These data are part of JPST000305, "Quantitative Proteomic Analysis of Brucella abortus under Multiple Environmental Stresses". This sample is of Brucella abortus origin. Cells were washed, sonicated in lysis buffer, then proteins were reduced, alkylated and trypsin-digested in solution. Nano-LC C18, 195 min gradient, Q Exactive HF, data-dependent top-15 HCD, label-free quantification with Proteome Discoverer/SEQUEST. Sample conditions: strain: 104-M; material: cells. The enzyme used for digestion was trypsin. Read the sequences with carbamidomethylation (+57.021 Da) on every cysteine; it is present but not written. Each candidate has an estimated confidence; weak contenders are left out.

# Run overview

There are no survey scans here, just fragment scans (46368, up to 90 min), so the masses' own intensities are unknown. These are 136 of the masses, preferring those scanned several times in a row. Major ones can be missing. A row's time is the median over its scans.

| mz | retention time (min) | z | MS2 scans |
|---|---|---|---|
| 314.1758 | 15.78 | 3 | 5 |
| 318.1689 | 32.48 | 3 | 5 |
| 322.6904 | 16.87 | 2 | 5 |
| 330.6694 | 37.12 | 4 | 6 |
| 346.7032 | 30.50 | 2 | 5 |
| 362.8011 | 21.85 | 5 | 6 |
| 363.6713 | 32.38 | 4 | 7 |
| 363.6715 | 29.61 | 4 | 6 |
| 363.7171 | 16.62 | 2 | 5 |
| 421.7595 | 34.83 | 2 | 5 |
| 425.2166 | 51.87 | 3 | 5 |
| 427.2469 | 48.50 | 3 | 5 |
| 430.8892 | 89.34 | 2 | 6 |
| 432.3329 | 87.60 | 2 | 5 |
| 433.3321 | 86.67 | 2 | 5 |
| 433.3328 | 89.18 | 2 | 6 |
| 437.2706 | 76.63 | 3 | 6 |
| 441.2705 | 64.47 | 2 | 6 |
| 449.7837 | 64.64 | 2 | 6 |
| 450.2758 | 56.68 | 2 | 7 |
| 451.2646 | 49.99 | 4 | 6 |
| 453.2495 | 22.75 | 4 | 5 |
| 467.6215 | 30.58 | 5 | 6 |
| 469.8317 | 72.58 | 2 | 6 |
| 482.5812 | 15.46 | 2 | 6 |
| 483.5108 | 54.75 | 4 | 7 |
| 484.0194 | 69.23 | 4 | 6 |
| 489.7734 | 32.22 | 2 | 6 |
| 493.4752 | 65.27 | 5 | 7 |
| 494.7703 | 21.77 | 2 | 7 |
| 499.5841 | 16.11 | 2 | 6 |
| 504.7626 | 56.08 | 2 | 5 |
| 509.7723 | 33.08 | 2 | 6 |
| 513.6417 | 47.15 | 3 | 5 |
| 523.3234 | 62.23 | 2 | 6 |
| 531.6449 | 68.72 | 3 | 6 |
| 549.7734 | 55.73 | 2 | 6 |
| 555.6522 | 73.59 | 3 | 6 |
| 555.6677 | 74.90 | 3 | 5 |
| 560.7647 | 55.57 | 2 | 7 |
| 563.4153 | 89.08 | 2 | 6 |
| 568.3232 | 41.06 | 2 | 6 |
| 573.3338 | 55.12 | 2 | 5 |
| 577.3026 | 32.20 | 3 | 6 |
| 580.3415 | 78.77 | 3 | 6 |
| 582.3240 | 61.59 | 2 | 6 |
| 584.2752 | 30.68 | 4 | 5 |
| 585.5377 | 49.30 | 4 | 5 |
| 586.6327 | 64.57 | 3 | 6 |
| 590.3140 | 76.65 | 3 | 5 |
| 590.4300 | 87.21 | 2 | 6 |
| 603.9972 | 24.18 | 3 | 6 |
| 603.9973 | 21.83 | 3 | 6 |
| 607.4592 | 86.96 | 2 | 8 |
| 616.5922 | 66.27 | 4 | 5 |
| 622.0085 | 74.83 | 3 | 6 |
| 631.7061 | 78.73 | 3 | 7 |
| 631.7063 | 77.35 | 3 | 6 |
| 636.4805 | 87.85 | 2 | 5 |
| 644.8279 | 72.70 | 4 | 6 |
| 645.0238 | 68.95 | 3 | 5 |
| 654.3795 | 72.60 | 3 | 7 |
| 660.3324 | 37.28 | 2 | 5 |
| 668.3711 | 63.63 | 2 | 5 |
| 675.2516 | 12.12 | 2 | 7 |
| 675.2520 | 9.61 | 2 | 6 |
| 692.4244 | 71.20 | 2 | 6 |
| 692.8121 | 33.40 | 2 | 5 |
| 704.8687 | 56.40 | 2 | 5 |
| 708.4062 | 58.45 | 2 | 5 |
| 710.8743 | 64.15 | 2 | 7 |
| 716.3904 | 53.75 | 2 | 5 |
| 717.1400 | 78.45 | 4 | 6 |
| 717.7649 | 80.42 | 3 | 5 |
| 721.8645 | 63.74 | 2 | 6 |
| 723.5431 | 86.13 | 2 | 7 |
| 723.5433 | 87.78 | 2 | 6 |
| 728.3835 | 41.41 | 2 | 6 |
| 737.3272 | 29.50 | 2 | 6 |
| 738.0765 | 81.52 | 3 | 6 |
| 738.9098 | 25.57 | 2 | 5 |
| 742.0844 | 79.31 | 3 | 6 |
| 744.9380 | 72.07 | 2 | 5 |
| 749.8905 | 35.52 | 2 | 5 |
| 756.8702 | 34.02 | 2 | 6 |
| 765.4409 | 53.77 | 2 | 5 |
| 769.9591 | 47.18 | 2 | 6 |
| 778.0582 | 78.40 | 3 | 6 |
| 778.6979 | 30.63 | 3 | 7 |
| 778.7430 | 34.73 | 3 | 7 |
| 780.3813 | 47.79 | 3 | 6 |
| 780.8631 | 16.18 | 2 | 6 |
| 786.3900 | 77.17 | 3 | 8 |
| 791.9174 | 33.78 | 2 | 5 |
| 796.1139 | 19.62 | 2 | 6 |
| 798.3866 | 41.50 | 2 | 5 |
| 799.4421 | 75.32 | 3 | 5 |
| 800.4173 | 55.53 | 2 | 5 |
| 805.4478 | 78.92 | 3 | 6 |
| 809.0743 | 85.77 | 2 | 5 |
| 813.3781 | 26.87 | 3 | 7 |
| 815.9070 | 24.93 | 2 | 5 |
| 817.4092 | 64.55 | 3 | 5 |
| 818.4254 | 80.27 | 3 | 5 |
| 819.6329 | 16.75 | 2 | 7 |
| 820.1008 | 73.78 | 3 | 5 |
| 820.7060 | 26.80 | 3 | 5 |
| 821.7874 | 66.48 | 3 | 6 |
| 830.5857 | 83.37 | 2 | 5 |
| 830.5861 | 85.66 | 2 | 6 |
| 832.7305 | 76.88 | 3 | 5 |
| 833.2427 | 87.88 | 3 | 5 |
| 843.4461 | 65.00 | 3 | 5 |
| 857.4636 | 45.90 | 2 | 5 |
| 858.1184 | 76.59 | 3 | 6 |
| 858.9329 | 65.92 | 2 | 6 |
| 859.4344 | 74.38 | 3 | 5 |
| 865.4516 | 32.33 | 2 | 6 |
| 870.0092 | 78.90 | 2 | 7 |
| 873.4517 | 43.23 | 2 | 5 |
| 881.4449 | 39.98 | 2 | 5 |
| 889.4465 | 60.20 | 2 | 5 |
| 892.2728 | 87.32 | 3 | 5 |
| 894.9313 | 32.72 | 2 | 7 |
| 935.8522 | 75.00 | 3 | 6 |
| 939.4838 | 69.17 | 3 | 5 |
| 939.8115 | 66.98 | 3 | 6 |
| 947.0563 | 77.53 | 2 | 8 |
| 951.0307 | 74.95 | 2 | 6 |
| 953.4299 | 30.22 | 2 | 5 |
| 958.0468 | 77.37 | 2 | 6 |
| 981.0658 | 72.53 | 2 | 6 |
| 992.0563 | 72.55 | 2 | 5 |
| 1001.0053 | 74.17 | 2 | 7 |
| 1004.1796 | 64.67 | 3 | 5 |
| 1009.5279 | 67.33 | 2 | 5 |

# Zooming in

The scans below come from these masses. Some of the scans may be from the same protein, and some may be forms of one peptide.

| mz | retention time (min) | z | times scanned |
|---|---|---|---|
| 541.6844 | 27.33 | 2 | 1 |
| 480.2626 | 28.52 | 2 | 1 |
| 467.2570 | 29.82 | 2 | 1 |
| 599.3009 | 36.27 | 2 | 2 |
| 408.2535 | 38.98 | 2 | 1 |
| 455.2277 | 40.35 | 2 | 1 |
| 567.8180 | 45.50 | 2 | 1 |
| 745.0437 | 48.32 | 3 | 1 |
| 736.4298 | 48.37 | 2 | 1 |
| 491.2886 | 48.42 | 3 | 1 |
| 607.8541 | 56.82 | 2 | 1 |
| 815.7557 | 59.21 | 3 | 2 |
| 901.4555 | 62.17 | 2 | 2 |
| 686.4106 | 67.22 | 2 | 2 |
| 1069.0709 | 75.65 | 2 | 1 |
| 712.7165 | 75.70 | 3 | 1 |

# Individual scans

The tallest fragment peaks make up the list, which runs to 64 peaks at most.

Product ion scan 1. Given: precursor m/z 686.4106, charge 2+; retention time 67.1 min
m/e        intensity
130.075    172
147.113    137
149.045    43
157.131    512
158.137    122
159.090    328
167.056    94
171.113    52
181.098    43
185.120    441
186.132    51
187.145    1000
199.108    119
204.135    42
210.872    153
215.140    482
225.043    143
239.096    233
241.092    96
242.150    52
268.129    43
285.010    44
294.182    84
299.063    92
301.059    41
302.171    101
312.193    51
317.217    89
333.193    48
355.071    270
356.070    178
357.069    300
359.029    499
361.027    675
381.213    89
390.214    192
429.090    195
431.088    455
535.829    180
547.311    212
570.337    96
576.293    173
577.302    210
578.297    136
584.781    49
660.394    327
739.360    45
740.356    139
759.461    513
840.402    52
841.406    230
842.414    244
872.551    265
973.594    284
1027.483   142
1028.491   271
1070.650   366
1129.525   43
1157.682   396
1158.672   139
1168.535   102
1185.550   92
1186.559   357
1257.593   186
Peak labels:
ion	m/z
y1 +K	147.113
y2 +G	204.135
y3 +L	317.217
y5 +TE	547.311
y6 +L	660.394
y7 +V	759.461
y8 +I	872.551
y9 +T	973.594
y10 +P	1070.650
y10++	535.829
y11 +S	1157.682
b2 +TL	215.140
b3 +S	302.171
y11-H2O++	570.337
b4-H2O	381.213
a2	187.145
int. PTI-H2O	294.182
int. PTI	312.193
Match: TLSPTIVLTELGK (prob. 99%)

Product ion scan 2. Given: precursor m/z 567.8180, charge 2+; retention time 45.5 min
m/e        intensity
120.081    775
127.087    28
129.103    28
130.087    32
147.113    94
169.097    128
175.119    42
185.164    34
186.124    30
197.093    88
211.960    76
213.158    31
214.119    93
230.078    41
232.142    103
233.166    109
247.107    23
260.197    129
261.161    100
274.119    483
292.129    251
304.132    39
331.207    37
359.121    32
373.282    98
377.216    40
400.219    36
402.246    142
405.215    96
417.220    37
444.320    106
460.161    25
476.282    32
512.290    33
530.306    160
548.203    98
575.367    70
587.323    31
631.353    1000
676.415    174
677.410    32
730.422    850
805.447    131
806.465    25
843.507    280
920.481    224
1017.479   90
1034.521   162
Peak labels:
ion	m/z
y1 +R	175.119
y2 +G	232.142
y3 +V	331.207
y4 +A	402.246
y5 +Q	530.306
y6 +T	631.353
y7 +V	730.422
y8 +L	843.507
b3 +GSF	292.129
b4 +L	405.215
b3-H2O	274.119
b6-H2O	587.323
a4	377.216
int. FL-CO	233.166
int. FL	261.161
int. VTQA	400.219
immonium F	120.081
Match: GSFLVTQAVGR (prob. 99%)
Apparently also in the isolation window: VNDETMALLK, charge 2, m/z 567.30; its peaks: y1 147.113, b2 214.119, y2 260.197, y3 373.282, y4 444.320, y7 805.447, y8 920.481, y9 1034.521

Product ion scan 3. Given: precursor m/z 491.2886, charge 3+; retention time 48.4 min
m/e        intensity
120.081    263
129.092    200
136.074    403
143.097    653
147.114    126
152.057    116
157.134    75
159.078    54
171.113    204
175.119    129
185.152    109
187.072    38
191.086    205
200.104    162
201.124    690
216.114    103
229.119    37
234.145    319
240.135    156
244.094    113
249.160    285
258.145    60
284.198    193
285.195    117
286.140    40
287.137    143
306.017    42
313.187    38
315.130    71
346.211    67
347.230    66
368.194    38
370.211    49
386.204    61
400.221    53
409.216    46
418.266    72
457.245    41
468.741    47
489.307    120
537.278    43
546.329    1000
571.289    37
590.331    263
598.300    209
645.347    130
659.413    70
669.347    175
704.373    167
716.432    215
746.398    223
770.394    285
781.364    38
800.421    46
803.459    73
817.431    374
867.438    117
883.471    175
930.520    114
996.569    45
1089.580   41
Peak labels:
ion	m/z
y1 +K	147.114
y2 +S	234.145
y3 +I	347.230
y4 +A	418.266
y5 +A	489.307
y6 +G	546.329
y7 +I	659.413
y8 +G	716.432
y9 +S	803.459
y13	1089.580
b2 +VA	171.113
b3 +I	284.198
y4-NH3++	201.124
int. GAA	200.104
int. VTG-H2O	240.135
int. VTG	258.145
int. TGGA	287.137
int. IGAA	313.187
Match: VAIVTGGASGIGAAISK (prob. 99%)

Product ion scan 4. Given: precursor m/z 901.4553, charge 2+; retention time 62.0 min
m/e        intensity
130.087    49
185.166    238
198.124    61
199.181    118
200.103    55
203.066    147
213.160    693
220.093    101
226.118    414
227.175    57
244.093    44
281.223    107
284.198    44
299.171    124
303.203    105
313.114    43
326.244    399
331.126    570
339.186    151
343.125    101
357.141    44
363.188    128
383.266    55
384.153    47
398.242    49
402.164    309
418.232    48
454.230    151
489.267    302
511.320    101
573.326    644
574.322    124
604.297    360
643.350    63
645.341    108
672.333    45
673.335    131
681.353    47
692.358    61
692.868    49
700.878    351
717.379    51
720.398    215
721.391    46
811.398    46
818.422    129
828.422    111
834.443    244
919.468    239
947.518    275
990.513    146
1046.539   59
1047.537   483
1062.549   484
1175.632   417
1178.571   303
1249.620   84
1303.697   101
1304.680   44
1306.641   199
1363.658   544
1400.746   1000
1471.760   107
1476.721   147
Peak labels:
ion	m/z
y3 +SEK	363.188
y5 +PL	573.326
y6 +F	720.398
y7 +N	834.443
y8 +L	947.518
y9 +D	1062.549
y10 +I	1175.632
y11 +Q	1303.697
y12 +P	1400.746
y12++	700.878
b2 +SD	203.066
b3 +Q	331.126
b4 +A	402.164
y1-NH3	130.087
y11-H2O++	643.350
y12-NH3++	692.358
b3-H2O	313.114
b4-H2O	384.153
int. PQ-CO	198.124
int. QA	200.103
int. PQ	226.118
int. DQ	244.093
int. PQID	454.230
Match: SDQAPQIDLNFPLSEK (prob. 99%)
Apparently also in the isolation window: LVILGGAMGATTLNADGVK, charge 2, m/z 901.00; its peaks: b2 213.160, y3 303.203, b3 326.244, y4 418.232, y5 489.267

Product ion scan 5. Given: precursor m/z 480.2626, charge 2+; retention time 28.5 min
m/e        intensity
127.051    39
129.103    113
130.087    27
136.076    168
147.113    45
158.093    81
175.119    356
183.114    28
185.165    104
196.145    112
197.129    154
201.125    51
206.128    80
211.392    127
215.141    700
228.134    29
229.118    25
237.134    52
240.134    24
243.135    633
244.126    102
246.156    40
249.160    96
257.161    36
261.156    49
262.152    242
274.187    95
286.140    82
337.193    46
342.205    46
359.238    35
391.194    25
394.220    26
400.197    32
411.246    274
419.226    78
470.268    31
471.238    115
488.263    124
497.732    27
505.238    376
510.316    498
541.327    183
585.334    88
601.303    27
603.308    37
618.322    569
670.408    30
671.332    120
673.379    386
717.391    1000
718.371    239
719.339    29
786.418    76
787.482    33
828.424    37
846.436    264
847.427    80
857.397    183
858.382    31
Peak labels:
ion	m/z
y1 +R	175.119
y2 +S	262.152
y3 +E	391.194
y4 +N	505.238
y5 +I	618.322
y6 +V	717.391
y7 +E	846.436
b2 +LE	243.135
b3 +V	342.205
y1-NH3	158.093
y7-H2O	828.424
a2	215.141
int. EV-CO	201.125
int. IN	228.134
int. EV	229.118
Match: LEVINESR (prob. 99%)
Apparently also in the isolation window: GDLYVHVR, charge 2, m/z 479.76; its peaks: y2 274.187, b3 286.140, y3 411.246, y4 510.316, y5 673.379

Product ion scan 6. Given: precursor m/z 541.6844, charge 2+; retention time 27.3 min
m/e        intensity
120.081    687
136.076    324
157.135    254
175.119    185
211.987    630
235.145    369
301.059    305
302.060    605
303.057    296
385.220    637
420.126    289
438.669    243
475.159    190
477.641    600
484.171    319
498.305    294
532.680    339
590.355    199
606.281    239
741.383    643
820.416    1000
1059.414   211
Peak labels: nothing assigned
Match: no reliable match

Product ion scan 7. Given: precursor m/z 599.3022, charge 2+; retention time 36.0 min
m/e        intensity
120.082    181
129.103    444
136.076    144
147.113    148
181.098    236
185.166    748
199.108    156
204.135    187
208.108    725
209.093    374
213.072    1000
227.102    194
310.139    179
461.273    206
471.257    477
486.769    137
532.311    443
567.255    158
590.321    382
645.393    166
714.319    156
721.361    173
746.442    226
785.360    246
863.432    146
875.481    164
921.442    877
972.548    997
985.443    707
Peak labels:
ion	m/z
y5	567.255
y6 +F	714.319
y7 +A	785.360
y9 +AE	985.443
y7-CH4SO	721.361
y9-CH4SO	921.442
a2	185.166
immonium F	120.082
Match: IVAEAFTGM[+15.9949]SR (prob. 85%)
Apparently also in the isolation window: QPPETIASGLGK, charge 2, m/z 599.33; its peaks: y1 147.113, y2 204.135, y5 461.273, y6 532.311, y7 645.393, y8 746.442, y9 875.481

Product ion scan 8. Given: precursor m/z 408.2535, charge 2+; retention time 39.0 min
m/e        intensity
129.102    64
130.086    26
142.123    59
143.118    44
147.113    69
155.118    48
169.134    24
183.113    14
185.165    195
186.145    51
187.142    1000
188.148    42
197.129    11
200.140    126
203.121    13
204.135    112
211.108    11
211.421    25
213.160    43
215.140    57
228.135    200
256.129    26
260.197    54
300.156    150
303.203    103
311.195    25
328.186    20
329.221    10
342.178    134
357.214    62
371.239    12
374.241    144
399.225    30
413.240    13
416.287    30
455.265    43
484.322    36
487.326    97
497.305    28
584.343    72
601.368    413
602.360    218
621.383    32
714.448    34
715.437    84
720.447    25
Peak labels:
ion	m/z
y1 +K	147.113
y2 +L	260.197
y3 +N	374.241
y4 +I	487.326
y5 +N	601.368
y6 +I	714.448
b2 +TI	215.140
y1-H2O	129.102
y1-NH3	130.086
y3-NH3	357.214
y5-NH3	584.343
b2-H2O	197.129
a2	187.142
int. IN-CO	200.140
int. IN	228.135
int. NIN	342.178
int. ININ	455.265
Match: TININLK (prob. 99%)
Apparently also in the isolation window: VLDALVGK, charge 2, m/z 407.76; its peaks: y2 204.135, b2 213.160, y3 303.203, b3 328.186, b4 399.225, y4 416.287, y7 715.437

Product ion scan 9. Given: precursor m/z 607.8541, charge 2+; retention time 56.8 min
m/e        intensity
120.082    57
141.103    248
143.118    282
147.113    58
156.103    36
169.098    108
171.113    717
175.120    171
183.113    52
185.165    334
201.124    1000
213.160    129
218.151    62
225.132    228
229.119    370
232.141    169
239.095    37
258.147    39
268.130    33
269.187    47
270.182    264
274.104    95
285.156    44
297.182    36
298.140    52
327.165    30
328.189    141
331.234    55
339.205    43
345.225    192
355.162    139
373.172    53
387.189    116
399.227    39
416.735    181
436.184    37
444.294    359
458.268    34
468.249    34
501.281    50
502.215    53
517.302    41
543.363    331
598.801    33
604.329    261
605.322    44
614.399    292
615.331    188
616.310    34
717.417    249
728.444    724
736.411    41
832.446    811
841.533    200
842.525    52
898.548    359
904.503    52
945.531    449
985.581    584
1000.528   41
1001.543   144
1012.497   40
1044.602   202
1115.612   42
Peak labels:
ion	m/z
y1 +K	147.113
y2 +A	218.151
y3 +I	331.234
y5 +AD	517.302
y6 +S	604.329
y7 +I	717.417
y8 +D	832.446
y9 +L	945.531
y10 +V	1044.602
b2 +VA	171.113
b3 +V	270.182
y2-NH3	201.124
a2	143.118
int. SAD	274.104
int. VLD	328.189
int. DISA	387.189
int. AVLD	399.227
Match: VAVLDISADIAK (prob. 99%)
Apparently also in the isolation window: DLSGLNAVVIGR, charge 2, m/z 607.35; its peaks: y1 175.120, b2 229.119, y2 232.141, y3 345.225, b4 373.172, y4 444.294, y5 543.363, y6 614.399, y7 728.444, y8 841.533, y9 898.548, y10 985.581

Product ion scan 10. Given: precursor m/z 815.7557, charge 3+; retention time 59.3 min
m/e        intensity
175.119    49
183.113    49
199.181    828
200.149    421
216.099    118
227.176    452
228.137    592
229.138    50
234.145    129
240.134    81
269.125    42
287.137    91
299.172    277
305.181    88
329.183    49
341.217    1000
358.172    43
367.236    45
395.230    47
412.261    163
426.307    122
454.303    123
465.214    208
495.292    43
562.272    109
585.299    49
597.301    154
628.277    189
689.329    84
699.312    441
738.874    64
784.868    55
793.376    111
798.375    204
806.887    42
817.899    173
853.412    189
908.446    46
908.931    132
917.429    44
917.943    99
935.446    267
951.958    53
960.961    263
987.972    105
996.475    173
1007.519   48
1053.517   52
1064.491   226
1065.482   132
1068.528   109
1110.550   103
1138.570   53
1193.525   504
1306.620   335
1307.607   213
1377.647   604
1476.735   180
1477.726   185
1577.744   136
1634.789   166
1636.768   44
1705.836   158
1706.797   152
Peak labels:
ion	m/z
y2 +SK	234.145
y3 +A	305.181
y4 +C	465.214
y5 +Y	628.277
y6 +A	699.312
y7 +V	798.375
y8 +H	935.446
y9 +E	1064.491
y10 +E	1193.525
y11 +I	1306.620
y12 +A	1377.647
y12++	689.329
y13 +V	1476.735
y13++	738.874
y14 +T	1577.744
y15 +G	1634.789
y15++	817.899
y16 +A	1705.836
y16++	853.412
y17++ +Q	917.429
y18++ +S	960.961
y19++ +A	996.475
b2 +II	227.176
b3 +N	341.217
b4 +L	454.303
y17-H2O++	908.446
y17-NH3++	908.931
y18-H2O++	951.958
y19-NH3++	987.972
a2	199.181
a4	426.307
int. SQ	216.099
int. ASQ-H2O	269.125
int. ASQ	287.137
int. NLA	299.172
int. AGTV	329.183
int. ASQA	358.172
y13 isotope	1477.726
Match: IINLASQAGTVAIEEHVAYCASK (prob. 99%)

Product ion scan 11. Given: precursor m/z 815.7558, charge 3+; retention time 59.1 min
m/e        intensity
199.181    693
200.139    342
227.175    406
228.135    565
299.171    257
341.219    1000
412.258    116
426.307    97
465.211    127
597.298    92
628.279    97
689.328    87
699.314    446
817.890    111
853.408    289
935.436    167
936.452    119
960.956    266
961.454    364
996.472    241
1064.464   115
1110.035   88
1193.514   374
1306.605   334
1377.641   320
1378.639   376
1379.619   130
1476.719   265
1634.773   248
Same precursor as scan 10 and at about the same time. The peaks in common include scan 10's y12, y12++, y13, y15, y15++, y16++, y18++ and y19++.
Peak labels:
ion	m/z
y4	465.211
y5 +Y	628.279
y6 +A	699.314
y8 +HV	935.436
y9 +E	1064.464
y10 +E	1193.514
y11 +I	1306.605
y12 +A	1377.641
y12++	689.328
y13 +V	1476.719
y15 +GT	1634.773
y15++	817.890
y16++ +A	853.408
y18++ +SQ	960.956
y19++ +A	996.472
y21++ +NL	1110.035
b2 +II	227.175
b3 +N	341.219
a2	199.181
int. IN-CO	200.139
int. IN	228.135
int. NLA	299.171
y18++ isotope	961.454
y12 isotope	1378.639
Match: IINLASQAGTVAIEEHVAYCASK (prob. 99%)

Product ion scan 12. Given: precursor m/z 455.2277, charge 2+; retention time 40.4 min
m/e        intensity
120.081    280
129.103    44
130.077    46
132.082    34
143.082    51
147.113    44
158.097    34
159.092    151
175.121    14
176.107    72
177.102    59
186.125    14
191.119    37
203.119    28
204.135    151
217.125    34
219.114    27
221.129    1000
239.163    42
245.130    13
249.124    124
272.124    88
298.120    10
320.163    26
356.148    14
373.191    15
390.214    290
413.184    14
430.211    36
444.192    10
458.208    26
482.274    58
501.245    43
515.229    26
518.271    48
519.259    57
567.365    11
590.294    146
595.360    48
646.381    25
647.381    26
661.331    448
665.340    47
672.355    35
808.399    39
Peak labels:
ion	m/z
y1 +K	147.113
y2 +G	204.135
y3 +W	390.214
y4 +E	519.259
y5 +A	590.294
y6 +A	661.331
y7 +F	808.399
b2 +TF	249.124
b3 +A	320.163
y1-H2O	129.103
y2-H2O	186.125
y4-H2O	501.245
b4-H2O	373.191
a2	221.129
int. AA	143.082
int. FA-CO	191.119
int. FA	219.114
int. AAE	272.124
immonium F	120.081
immonium W	159.092
Match: TFAAEWGK (prob. 99%)

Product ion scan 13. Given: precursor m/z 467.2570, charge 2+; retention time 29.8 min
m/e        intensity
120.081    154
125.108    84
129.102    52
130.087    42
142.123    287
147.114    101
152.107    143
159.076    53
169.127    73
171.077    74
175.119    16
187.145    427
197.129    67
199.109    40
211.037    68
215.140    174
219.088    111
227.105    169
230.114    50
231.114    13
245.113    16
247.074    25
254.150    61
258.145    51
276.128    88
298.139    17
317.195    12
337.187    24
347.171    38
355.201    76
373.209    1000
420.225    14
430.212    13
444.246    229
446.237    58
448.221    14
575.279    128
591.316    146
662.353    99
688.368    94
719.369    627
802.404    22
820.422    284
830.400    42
Peak labels:
ion	m/z
y1 +K	147.114
y3 +PE	373.209
y4 +A	444.246
y5 +F	591.316
y6 +A	662.353
y7 +G	719.369
y8 +T	820.422
b2 +LT	215.140
y1-H2O	129.102
y1-NH3	130.087
y2-H2O	258.145
y3-H2O	355.201
y8-H2O	802.404
b2-H2O	197.129
b3-H2O	254.150
a2	187.145
int. TG	159.076
int. PE-CO	199.109
int. PE	227.105
int. TGA	230.114
int. APE	298.139
int. GAFA	347.171
immonium F	120.081
Match: LTGAFAPEK (prob. 99%)

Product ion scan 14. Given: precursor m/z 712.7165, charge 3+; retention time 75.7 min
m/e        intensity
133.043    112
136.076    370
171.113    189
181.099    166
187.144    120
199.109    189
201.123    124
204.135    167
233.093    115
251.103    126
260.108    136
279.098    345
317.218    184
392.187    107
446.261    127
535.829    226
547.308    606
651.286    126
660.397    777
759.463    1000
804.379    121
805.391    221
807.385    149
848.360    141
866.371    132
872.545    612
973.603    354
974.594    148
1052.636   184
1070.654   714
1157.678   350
Compared with scan 1, this peptide measures about 764.32 Da heavier. Shared peaks include that scan's y5, y6, y7, y8, y9, y10, y10++ and y11.
Peak labels:
ion	m/z
y2 +GK	204.135
y3 +L	317.218
y4 +E	446.261
y5 +T	547.308
y6 +L	660.397
y7 +V	759.463
y8 +I	872.545
y9 +T	973.603
y10 +P	1070.654
y10++	535.829
y11 +S	1157.678
b2 +YD	279.098
b3 +I	392.187
b5 +CV	651.286
b7 +NT	866.371
y10-H2O	1052.636
b7-H2O	848.360
a2	251.103
int. LG	171.113
int. PT-H2O	181.099
int. PT	199.109
int. LS	201.123
int. CV	260.108
immonium C(cam)	133.043
immonium Y	136.076
Match: YDICVNTLSPTIVLTELGK (prob. 99%)

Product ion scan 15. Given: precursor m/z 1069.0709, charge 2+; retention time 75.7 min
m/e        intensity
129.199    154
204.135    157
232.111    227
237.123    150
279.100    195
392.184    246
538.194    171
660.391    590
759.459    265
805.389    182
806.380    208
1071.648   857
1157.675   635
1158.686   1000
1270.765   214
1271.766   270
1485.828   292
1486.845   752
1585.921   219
Peak labels:
ion	m/z
y2 +GK	204.135
y6	660.391
y7 +V	759.459
y11	1157.675
y12 +L	1270.765
y14 +NT	1485.828
b2 +YD	279.100
b3 +I	392.184
y11 isotope	1158.686
y12 isotope	1271.766
Match: YDICVNTLSPTIVLTELGK at M+1 (prob. 85%)

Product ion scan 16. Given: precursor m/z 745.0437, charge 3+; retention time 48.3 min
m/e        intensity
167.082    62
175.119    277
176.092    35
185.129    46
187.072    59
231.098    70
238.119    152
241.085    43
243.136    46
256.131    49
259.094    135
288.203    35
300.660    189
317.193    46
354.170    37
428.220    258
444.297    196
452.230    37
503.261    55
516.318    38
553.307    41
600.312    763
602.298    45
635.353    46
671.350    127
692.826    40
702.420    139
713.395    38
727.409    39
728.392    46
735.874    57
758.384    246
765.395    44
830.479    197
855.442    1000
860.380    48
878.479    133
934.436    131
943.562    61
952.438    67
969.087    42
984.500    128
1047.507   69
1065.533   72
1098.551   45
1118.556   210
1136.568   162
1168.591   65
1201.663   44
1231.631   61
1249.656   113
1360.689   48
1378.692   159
Peak labels:
ion	m/z
y1 +R	175.119
y3 +AA	317.193
y5 +GE	503.261
y6 +P	600.312
y6++	300.660
y7 +A	671.350
y8 +S	758.384
y9 +P	855.442
y9++	428.220
y12 +ALE	1168.591
b2 +EE	259.094
b9	952.438
b10 +L	1065.533
b11 +A	1136.568
b12 +L	1249.656
b13 +E	1378.692
b2-H2O	241.085
b3-H2O	354.170
b9-H2O	934.436
b10-H2O	1047.507
b11-H2O	1118.556
b12-H2O	1231.631
b13-H2O	1360.689
a2	231.098
int. AL	185.129
int. GE	187.072
int. PSA-H2O	238.119
int. EL	243.136
int. PSA	256.131
Match: EELESGVHALALEPSAPGEAAR (prob. 99%)

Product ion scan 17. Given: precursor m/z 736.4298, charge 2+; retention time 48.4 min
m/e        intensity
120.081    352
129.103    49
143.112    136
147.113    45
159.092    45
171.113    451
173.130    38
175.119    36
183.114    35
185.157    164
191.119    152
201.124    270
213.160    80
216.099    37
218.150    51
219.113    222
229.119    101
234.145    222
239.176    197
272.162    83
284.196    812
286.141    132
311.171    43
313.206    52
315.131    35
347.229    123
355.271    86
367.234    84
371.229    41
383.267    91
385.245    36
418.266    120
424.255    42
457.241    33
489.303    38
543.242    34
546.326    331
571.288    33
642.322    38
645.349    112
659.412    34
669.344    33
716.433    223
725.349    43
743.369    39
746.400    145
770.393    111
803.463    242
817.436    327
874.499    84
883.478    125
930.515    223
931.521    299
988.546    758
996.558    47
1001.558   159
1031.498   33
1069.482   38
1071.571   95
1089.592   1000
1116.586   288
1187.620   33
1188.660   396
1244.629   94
Same neutral mass as scan 3, in a different charge state and at about the same time. Shared peaks include scan 3's y3, y4, y5, y6, y7, y8, y9 and y13.
Peak labels:
ion	m/z
y1 +K	147.113
y2 +S	234.145
y3 +I	347.229
y4 +A	418.266
y5 +A	489.303
y6 +G	546.326
y7 +I	659.412
y8 +G	716.433
y9 +S	803.463
y10 +A	874.499
y11 +G	931.521
y12 +G	988.546
y13 +T	1089.592
y14 +V	1188.660
b2 +VA	171.113
b3 +I	284.196
b4 +V	383.267
y1-H2O	129.103
y13-H2O	1071.571
a4	355.271
int. VT-CO	173.130
int. VT-H2O	183.114
int. VT	201.124
int. IV	213.160
int. TGG	216.099
int. AIS	272.162
int. IVTG	371.229
int. AIVT	385.245
Match: VAIVTGGASGIGAAISK (prob. 99%)
Apparently also in the isolation window: DLGADALATGHYIR, charge 2, m/z 736.88; its peaks: y1 175.119, b2 229.119, b3 286.141, b6 543.242, y5 645.349, y6 746.400, y7 817.436, y8 930.515, y9 1001.558, y10 1116.586, y11 1187.620

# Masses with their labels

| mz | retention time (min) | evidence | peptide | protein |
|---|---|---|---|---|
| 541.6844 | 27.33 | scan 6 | unlabelled | - |
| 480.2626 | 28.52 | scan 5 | LEVINESR | bolA |
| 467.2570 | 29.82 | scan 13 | LTGAFAPEK | bolA |
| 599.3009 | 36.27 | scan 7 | IVAEAFTGM[+15.9949]SR | bolA |
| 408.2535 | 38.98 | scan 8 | TININLK | Oxidoreductase, short-chain dehydrogenase/reductase (Q57BP7) |
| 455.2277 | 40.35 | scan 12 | TFAAEWGK | Oxidoreductase, short-chain dehydrogenase/reductase (Q57BP7) |
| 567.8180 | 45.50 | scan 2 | GSFLVTQAVGR | Oxidoreductase, short-chain dehydrogenase/reductase (Q57BP7) |
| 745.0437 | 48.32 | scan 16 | EELESGVHALALEPSAPGEAAR | bolA |
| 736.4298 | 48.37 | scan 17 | VAIVTGGASGIGAAISK | Oxidoreductase, short-chain dehydrogenase/reductase (Q57BP7) |
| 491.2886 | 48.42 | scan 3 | VAIVTGGASGIGAAISK | Oxidoreductase, short-chain dehydrogenase/reductase (Q57BP7) |
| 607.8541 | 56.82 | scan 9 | VAVLDISADIAK | Oxidoreductase, short-chain dehydrogenase/reductase (Q57BP7) |
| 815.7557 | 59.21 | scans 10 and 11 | IINLASQAGTVAIEEHVAYCASK | Oxidoreductase, short-chain dehydrogenase/reductase (Q57BP7) |
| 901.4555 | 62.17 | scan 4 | SDQAPQIDLNFPLSEK | Oxidoreductase, short-chain dehydrogenase/reductase (Q57BP7) |
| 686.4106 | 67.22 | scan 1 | TLSPTIVLTELGK | Oxidoreductase, short-chain dehydrogenase/reductase (Q57BP7) |
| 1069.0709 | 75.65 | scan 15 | YDICVNTLSPTIVLTELGK at M+1 | Oxidoreductase, short-chain dehydrogenase/reductase (Q57BP7) |
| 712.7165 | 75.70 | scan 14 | YDICVNTLSPTIVLTELGK | Oxidoreductase, short-chain dehydrogenase/reductase (Q57BP7) |

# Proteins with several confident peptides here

- Scans 1, 2, 3, 4, 8, 9, 10, 11, 12, 14, 15 and 17: 9 peptides of Oxidoreductase, short-chain dehydrogenase/reductase (BruAb1_1617, Q57BP7). These scans cover residues 2-34, 43-54, 117-134, 145-167 and 176-202 of its 257 residues.
- Scans 5, 7, 13 and 16: 4 peptides of BolA, bolA protein (bolA, Q57AN1). These scans cover residues 15-31, 59-69 and 82-103 of its 104 residues.